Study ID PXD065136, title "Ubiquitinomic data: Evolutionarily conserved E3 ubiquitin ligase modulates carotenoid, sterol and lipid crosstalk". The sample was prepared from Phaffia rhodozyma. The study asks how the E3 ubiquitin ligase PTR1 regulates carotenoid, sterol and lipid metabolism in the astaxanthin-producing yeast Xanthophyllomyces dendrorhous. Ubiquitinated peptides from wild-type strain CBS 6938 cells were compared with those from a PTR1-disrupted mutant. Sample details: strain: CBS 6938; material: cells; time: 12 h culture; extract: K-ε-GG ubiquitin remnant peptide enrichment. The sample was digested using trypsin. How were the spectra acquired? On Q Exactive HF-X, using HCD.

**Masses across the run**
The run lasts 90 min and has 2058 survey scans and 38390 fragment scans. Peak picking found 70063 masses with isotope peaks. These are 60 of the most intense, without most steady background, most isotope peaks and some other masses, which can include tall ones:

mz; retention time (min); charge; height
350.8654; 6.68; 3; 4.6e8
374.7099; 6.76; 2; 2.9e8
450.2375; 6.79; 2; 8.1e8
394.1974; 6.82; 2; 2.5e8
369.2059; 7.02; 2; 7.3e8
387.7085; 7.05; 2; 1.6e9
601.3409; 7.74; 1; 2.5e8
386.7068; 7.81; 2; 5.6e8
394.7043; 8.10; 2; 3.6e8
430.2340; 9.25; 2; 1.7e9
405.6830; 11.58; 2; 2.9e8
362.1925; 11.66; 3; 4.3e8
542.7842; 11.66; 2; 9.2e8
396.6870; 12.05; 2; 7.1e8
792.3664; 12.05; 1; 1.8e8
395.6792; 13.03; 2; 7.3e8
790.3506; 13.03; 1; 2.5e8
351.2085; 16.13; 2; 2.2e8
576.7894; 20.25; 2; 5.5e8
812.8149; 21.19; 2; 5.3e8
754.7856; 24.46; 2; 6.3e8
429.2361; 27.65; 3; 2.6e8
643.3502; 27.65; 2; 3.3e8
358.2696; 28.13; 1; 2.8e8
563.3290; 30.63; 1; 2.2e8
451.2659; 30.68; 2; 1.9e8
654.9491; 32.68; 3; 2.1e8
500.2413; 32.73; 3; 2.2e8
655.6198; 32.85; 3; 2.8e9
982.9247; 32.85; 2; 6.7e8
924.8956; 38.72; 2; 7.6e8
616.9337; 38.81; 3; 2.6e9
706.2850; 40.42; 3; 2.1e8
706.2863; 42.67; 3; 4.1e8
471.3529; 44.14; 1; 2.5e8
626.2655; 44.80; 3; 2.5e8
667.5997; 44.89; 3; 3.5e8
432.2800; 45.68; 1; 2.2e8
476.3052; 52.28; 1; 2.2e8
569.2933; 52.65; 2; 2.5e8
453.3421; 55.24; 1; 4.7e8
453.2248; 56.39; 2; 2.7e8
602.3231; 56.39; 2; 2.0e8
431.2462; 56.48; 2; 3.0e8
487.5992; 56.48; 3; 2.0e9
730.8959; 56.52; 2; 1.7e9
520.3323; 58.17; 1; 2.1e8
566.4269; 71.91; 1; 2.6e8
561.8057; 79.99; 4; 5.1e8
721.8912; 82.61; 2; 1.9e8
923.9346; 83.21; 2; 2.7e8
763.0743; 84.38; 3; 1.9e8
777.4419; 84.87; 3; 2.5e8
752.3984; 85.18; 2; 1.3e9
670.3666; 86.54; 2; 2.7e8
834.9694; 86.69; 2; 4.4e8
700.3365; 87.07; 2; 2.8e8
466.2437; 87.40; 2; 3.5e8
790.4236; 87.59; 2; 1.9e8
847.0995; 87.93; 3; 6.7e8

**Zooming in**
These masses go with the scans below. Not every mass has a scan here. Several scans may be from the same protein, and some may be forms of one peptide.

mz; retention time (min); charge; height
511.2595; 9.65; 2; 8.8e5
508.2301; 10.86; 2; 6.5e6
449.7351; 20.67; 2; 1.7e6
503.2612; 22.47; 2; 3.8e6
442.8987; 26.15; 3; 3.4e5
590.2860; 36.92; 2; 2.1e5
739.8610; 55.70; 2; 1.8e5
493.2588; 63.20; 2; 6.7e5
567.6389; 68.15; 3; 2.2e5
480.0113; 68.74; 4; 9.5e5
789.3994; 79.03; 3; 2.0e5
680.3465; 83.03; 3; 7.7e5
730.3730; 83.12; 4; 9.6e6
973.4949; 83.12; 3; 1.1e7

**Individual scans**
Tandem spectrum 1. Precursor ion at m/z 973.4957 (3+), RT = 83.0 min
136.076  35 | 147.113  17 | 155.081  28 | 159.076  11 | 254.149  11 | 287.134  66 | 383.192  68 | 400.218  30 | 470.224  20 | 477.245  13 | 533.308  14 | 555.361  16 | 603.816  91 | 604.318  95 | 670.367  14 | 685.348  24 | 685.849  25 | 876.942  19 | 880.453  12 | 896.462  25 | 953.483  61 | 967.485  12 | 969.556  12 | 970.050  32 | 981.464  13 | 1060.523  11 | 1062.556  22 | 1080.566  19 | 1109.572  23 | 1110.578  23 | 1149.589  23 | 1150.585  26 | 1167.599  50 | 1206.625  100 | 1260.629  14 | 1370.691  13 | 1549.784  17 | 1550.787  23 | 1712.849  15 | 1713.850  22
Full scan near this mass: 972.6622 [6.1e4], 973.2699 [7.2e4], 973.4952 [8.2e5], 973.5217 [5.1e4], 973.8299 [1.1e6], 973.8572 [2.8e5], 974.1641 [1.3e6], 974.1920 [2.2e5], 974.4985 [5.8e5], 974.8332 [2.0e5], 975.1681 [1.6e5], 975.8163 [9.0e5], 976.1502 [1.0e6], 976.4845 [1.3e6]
Annotation:
- y1 +K, 147.113
- y4 +SWL, 533.308
- y5 +H, 670.367
- y7 +PE, 896.462
- y8 +G, 953.483
- y8 2+, 477.245
- y10 +GV, 1109.572
- y11 +P, 1206.625
- y11 2+, 603.816
- y12 2+ +Y, 685.348
- b2 +TG, 159.076
- b3 +Q, 287.134
- b4 +I, 400.218
- b8, 880.453
- b9 +S, 967.485
- b10 +I, 1080.566
- b11 +S, 1167.599
- b15, 1549.784
- b16 +Y, 1712.849
- b4-NH3, 383.192
- b10-H2O, 1062.556
- b11-H2O, 1149.589
- int. PG, 155.081
- int. PGV, 254.149
- imm. Y, 136.076
- y11 2+ 13C, 604.318
- y12 2+ 13C, 685.849
- y10 13C, 1110.578
- b11-H2O 13C, 1150.585
- b15 13C, 1550.787
- b16 13C, 1713.850
Top hit: TGQIIETHSISPGLDYPGVGPEHSWLK
Est. probability: 0.99

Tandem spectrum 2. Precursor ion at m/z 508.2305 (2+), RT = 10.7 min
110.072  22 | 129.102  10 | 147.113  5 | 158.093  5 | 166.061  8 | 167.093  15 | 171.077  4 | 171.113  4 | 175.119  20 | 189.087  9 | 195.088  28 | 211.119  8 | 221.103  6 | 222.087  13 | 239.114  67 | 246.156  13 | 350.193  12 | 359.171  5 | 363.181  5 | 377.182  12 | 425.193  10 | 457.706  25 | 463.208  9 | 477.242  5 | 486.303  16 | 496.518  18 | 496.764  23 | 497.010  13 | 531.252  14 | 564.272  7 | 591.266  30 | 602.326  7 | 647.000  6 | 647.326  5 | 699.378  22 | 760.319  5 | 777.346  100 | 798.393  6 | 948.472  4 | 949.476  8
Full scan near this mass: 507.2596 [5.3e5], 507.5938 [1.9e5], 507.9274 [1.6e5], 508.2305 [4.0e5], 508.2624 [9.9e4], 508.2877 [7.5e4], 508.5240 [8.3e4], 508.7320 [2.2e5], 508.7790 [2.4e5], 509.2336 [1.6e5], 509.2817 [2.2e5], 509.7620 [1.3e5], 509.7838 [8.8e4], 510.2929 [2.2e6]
Annotation:
- y1 +R, 175.119
- y3 +QC(+57.02), 463.208
- y4 +Q, 591.266
- y5 +W, 777.346
- y6 2+ +H, 457.706
- b2 +TH, 239.114
- b3 +W, 425.193
- y1-NH3, 158.093
- y5-NH3, 760.319
- b2-H2O, 221.103
- a2, 211.119
- imm. H, 110.072
Top hit: THWQQC(+57.02)R
Est. probability: 0.99

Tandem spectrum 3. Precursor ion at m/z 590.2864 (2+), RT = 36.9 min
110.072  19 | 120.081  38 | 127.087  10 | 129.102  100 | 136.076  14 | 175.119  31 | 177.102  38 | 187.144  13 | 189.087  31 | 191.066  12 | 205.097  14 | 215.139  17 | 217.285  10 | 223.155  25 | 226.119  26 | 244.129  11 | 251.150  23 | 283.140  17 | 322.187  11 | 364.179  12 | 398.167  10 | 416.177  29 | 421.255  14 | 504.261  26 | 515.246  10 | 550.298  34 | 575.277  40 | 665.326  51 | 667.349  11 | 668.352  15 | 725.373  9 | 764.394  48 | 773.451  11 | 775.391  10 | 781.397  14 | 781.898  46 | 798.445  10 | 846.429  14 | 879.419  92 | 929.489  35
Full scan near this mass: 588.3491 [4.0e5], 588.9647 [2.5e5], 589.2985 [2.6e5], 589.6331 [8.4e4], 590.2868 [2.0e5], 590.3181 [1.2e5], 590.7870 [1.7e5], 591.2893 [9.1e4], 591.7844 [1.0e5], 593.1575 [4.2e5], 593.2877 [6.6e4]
Annotation:
- y1 +R, 175.119
- y2 +F, 322.187
- y3 +V, 421.255
- y4 +E, 550.298
- y5 +D, 665.326
- y6 +V, 764.394
- y7 +D, 879.419
- y8 2+ +K, 504.261
- b4, 416.177
- b5 +V, 515.246
- b3-H2O, 283.140
- b4-H2O, 398.167
- int. DK, 244.129
- imm. F, 120.081
Top hit: GDKDVDEVFR
Est. probability: 0.99

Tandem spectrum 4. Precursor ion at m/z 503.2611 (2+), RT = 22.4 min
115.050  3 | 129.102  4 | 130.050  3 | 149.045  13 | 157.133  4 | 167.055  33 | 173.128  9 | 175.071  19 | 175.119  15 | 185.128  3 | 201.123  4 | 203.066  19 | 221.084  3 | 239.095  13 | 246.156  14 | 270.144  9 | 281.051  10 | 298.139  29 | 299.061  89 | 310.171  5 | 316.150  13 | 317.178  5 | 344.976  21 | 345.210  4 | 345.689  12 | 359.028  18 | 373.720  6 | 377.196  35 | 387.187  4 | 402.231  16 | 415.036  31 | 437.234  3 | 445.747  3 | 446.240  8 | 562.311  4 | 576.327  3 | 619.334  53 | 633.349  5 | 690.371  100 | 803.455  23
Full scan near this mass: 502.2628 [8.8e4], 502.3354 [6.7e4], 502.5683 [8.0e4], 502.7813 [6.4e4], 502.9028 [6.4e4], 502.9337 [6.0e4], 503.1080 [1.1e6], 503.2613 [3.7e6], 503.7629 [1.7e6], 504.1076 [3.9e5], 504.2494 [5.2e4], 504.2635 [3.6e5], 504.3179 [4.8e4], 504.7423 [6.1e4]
Annotation:
- y1 +R, 175.119
- y2 +A, 246.156
- y3 +M, 377.196
- y4 +K(+114.04), 619.334
- y4 2+, 310.171
- y5 +A, 690.371
- y5 2+, 345.689
- y6 +L, 803.455
- y6 2+, 402.231
- y7 2+ +S, 445.747
- b2 +DS, 203.066
- b3 +L, 316.150
- b4 +A, 387.187
- y7-NH3 2+, 437.234
- b3-H2O, 298.139
- a2, 175.071
- int. LA-CO, 157.133
- int. SL-CO, 173.128
- int. LA, 185.128
- int. SL, 201.123
Top hit: DSLAK(+114.04)MAR
Est. probability: 0.99

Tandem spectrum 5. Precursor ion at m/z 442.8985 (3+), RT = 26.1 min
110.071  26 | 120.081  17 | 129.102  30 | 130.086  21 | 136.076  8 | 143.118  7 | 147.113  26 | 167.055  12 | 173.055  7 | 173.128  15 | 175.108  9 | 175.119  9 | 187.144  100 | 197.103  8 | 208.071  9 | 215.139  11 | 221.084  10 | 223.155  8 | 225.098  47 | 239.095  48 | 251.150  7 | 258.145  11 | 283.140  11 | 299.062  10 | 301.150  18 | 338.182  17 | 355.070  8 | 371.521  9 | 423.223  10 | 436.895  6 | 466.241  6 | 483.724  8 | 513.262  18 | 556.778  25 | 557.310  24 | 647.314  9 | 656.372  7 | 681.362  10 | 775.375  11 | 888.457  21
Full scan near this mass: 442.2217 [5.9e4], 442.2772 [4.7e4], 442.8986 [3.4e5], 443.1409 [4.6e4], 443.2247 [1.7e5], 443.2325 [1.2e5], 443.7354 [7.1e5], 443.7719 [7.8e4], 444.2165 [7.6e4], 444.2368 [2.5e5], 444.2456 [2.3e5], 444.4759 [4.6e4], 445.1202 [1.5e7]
Annotation:
- y1 +K, 147.113
- y3 +FE, 423.223
- y5 +SH, 647.314
- y6 +Q, 775.375
- y7 +I, 888.457
- y8 2+ +H, 513.262
- y9 2+ +S, 556.778
- y9 3+, 371.521
- b2 +TL, 215.139
- y1-H2O, 129.102
- y1-NH3, 130.086
- y2-H2O, 258.145
- a2, 187.144
- parent-H2O 3+, 436.895
- int. SH-CO, 197.103
- int. HI-CO, 223.155
- int. SH, 225.098
- int. HI, 251.150
- int. LSH, 338.182
- int. SHIQ, 466.241
- imm. H, 110.071
- imm. F, 120.081
Top hit: TLSHIQSHFEK
Est. probability: 0.99

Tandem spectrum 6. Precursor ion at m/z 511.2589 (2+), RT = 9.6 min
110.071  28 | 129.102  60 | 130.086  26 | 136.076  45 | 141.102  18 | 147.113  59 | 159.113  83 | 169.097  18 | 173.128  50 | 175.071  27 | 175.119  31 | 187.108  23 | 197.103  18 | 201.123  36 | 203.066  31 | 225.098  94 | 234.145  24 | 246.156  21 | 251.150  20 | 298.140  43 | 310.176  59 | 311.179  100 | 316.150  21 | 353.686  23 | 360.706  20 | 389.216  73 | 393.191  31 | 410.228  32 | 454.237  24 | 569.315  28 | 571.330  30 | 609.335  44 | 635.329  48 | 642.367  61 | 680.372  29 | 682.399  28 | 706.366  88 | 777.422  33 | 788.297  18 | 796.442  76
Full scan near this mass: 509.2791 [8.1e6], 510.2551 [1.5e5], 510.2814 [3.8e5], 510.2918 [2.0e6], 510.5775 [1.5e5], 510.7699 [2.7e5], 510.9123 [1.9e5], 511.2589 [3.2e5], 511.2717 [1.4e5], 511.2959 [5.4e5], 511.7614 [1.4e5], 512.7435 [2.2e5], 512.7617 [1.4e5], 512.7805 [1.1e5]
Compared with scan 4, this peptide measures about 16.00 Da heavier. The peaks in common include scan 4's b2, b3, y1 and y2. Moved by the same mass, divided by the ion's charge: scan 4's y3 to 393.191, y4 to 635.329, y5 to 706.366, y5 2+ to 353.686, y6 2+ to 410.228.
Annotation:
- y1 +R, 175.119
- y2 +A, 246.156
- y3 +M(+15.99), 393.191
- y4 +K(+114.04), 635.329
- y5 +A, 706.366
- y5 2+, 353.686
- y6 2+ +L, 410.228
- b2 +DS, 203.066
- b3 +L, 316.150
- y4-CH4SO, 571.330
- y5-CH4SO, 642.367
- b3-H2O, 298.140
- a2, 175.071
Top hit: DSLAK(+114.04)M(+15.99)AR
Est. probability: 0.99

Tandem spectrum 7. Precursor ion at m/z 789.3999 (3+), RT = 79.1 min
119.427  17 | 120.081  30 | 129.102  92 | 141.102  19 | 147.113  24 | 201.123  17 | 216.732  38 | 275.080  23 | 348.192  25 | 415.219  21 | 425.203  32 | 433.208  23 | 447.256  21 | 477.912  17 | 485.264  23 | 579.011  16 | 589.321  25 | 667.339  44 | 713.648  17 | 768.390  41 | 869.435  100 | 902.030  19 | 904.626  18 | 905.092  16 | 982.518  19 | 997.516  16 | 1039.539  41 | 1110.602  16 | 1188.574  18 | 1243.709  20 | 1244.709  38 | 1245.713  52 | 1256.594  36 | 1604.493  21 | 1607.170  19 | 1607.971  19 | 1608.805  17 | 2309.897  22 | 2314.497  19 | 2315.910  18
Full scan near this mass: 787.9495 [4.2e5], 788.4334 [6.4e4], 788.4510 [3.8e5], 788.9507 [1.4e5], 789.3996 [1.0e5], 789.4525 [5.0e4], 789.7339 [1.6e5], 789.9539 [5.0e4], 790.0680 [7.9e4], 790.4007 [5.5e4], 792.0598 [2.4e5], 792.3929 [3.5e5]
Annotation:
- y1 +K, 147.113
- y5, 447.256
- y7 +GY, 667.339
- y8 +T, 768.390
- y9 +T, 869.435
- y10 +I, 982.518
- y11 +G, 1039.539
- y13 +GC(+57.02), 1256.594
- b8, 997.516
- b9 +L, 1110.602
- y1-H2O, 129.102
- a2, 141.102
- int. GC(+57.02)G, 275.080
Top hit: APLEK(+114.04)AC(+57.02)LLGC(+57.02)GITTGYGAATK
Est. probability: 0.90

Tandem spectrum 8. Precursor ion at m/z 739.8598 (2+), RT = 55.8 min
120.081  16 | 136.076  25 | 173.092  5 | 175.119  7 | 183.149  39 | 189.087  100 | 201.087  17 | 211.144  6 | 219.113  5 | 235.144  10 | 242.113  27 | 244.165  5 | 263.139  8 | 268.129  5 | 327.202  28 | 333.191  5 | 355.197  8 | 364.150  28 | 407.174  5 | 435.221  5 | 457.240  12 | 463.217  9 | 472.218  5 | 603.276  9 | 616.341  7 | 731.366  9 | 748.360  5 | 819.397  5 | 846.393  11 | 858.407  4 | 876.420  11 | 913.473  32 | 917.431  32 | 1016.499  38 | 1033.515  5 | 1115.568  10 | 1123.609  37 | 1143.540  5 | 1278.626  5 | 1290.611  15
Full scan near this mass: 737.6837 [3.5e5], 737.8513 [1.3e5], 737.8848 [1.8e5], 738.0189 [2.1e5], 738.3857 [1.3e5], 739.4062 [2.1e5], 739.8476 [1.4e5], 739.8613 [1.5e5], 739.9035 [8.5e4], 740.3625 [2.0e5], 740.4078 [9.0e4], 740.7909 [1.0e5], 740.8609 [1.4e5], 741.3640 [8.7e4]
Annotation:
- y1 +R, 175.119
- y5, 616.341
- y6 +D, 731.366
- y7 +D, 846.393
- y8 +A, 917.431
- y9 +V, 1016.499
- y10 +V, 1115.568
- y11 +Y, 1278.626
- b2 +AE, 201.087
- b3 +Y, 364.150
- b4 +V, 463.217
- a2, 173.092
- a4, 435.221
- imm. Y, 136.076
Top hit: AEYVVADDEQALR
Est. probability: 0.99

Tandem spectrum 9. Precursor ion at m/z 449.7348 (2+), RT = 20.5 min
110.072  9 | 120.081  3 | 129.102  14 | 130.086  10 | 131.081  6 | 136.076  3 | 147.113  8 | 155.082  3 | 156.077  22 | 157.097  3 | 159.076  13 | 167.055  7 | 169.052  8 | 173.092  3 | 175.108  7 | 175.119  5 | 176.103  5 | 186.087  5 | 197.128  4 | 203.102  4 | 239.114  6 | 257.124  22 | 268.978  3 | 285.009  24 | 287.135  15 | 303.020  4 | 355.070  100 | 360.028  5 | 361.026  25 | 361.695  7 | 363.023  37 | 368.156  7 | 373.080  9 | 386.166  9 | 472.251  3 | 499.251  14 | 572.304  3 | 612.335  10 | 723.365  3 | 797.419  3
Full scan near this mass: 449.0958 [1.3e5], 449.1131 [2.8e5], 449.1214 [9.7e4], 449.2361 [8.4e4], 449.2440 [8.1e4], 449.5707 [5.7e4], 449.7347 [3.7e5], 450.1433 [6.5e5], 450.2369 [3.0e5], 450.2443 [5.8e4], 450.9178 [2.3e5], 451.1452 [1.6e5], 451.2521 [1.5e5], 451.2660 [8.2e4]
Annotation:
- y1 +H, 156.077
- y2 +T, 257.124
- y3 +E, 386.166
- y4 +I, 499.251
- y5 +I, 612.335
- y7 +GQ, 797.419
- b2 +TG, 159.076
- b3 +Q, 287.135
- y2-H2O, 239.114
- y3-H2O, 368.156
- y6-NH3, 723.365
- y6-H2O 2+, 361.695
- a2, 131.081
- imm. H, 110.072
Top hit: TGQIIETH
Est. probability: 0.99

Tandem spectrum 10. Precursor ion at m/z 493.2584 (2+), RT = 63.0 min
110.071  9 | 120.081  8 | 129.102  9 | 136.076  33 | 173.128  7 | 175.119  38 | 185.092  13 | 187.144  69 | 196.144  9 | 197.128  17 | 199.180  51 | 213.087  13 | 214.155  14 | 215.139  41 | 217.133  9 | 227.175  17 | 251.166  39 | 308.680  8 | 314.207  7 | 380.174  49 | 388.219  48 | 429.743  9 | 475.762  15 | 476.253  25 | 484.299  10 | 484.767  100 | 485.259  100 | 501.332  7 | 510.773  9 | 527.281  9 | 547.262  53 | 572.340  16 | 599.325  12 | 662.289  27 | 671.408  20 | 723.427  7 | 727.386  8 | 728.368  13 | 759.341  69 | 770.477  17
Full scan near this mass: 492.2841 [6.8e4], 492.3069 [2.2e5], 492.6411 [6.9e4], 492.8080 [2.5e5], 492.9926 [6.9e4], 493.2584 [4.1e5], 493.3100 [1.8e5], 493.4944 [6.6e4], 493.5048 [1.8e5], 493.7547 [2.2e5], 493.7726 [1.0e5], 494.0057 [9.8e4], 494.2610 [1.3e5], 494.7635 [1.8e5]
Annotation:
- y1 +R, 175.119
- y4 +WAD, 547.262
- y5 +D, 662.289
- y6 +P, 759.341
- y6 2+, 380.174
- b2 +IL, 227.175
- a2, 199.180
Top hit: ILPDWADR
Est. probability: 0.98
Looks chimeric with: TLVVALPGSK (2+), giving b2 215.139, b3 314.207, y4 388.219, y6 572.340, y7 671.408, y8 770.477

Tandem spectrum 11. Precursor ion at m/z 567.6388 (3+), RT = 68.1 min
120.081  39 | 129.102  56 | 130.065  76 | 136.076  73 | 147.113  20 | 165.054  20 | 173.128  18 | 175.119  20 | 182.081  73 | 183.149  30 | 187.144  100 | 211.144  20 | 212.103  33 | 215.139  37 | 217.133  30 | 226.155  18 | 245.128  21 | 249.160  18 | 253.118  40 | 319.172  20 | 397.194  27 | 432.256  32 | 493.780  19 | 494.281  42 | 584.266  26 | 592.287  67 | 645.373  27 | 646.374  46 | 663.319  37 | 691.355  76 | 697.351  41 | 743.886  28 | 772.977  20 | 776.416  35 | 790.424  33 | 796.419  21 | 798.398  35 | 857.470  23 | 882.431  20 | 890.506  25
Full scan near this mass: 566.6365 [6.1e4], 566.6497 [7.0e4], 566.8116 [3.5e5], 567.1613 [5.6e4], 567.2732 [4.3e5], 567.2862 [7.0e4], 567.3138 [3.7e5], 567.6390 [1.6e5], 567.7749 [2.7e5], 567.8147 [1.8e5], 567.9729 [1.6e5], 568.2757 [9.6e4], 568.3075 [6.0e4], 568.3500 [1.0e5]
Annotation:
- y1 +R, 175.119
- y3 +SG, 319.172
- y4 +L, 432.256
- y5 +C(+57.02), 592.287
- y6 +V, 691.355
- y7 +V, 790.424
- y13 2+, 743.886
- b2 +TL, 215.139
- b7, 798.398
- a2, 187.144
- int. PKDQD, 584.266
- int. PKDQDI, 697.351
Top hit: TLPKDQDIVVC(+57.02)LSGR
Est. probability: 0.99

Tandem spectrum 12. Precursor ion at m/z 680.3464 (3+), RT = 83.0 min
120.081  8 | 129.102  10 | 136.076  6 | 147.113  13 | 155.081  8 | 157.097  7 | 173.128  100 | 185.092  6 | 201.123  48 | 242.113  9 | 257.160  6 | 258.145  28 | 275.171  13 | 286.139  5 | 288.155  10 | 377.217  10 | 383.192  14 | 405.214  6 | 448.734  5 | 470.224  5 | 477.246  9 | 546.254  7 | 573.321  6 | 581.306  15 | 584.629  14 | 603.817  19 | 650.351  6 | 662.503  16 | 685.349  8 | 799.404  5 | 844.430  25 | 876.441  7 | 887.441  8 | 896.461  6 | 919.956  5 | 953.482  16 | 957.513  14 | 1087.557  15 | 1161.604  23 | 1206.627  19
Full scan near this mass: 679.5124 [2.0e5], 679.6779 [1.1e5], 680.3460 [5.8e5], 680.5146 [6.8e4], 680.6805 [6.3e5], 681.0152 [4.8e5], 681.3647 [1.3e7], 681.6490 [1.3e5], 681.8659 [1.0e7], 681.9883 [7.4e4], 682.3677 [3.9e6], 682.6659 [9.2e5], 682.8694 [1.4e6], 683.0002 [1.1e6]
Compared with scan 1, the neutral mass is about 879.45 Da lighter. The peaks in common include scan 1's y1, y7, y8, y8 2+, y11, y11 2+ and y12 2+. Shifted by that mass: scan 1's b10 to 201.123 (b2 here), b11 to 288.155 (b3 here).
Annotation:
- y1 +K, 147.113
- y6, 799.404
- y7 +P, 896.461
- y7 2+, 448.734
- y8 +G, 953.482
- y8 2+, 477.246
- y11 +PGV, 1206.627
- y11 2+, 603.817
- y12 2+ +Y, 685.349
- y16 2+, 876.441
- y16 3+, 584.629
- y17 2+ +S, 919.956
- b2 +SI, 201.123
- b3 +S, 288.155
- y1-H2O, 129.102
- a2, 173.128
- int. PG, 155.081
- int. GV, 157.097
- int. SP, 185.092
- int. SPG, 242.113
- int. GLD, 286.139
- int. PGLD, 383.192
- int. PGLDY, 546.254
- imm. Y, 136.076
Top hit: SISPGLDYPGVGPEHSWLK
Est. probability: 0.90

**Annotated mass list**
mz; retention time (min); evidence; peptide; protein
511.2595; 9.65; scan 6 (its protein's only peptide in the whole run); DSLAK(+114.04)M(+15.99)AR; Predicted transporter ADD1 (Major facilitator superfamily) (A0A0F7SJJ8) (rests on one peptide)
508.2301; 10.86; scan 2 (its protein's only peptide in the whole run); THWQQC(+57.02)R; Protein arginine N-methyltransferase CARM1 (A0A0F7ST91) (rests on one peptide)
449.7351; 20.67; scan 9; TGQIIETH; Tryptophan synthase (A0A0F7SQ36)
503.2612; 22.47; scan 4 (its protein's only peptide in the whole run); DSLAK(+114.04)MAR; Predicted transporter ADD1 (Major facilitator superfamily) (A0A0F7SJJ8) (rests on one peptide)
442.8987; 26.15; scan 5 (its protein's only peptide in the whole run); TLSHIQSHFEK; Extracellular matrix glycoprotein Laminin subunits alpha and gamma (A0A0F7SV74) (rests on one peptide)
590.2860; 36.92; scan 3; GDKDVDEVFR; Tryptophan synthase (A0A0F7SQ36)
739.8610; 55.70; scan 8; AEYVVADDEQALR; Tryptophan synthase (A0A0F7SQ36)
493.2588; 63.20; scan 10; ILPDWADR; Tryptophan synthase (A0A0F7SQ36)
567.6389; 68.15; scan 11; TLPKDQDIVVC(+57.02)LSGR; Tryptophan synthase (A0A0F7SQ36)
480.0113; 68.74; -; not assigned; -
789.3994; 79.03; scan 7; APLEK(+114.04)AC(+57.02)LLGC(+57.02)GITTGYGAATK; Class iii adh enzyme (A0A0F7SJ49)
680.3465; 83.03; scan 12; SISPGLDYPGVGPEHSWLK; Tryptophan synthase (A0A0F7SQ36)
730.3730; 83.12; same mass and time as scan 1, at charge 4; TGQIIETHSISPGLDYPGVGPEHSWLK; Tryptophan synthase (A0A0F7SQ36)
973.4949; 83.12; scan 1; TGQIIETHSISPGLDYPGVGPEHSWLK; Tryptophan synthase (A0A0F7SQ36)

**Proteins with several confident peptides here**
- Scans 1, 3, 8, 9, 10, 11 and 12: 7 peptides of Tryptophan synthase (A0A0F7SQ36, Phaffia rhodozyma). These scans cover residues 561-587, 592-604 and 634-666 of its 671 residues.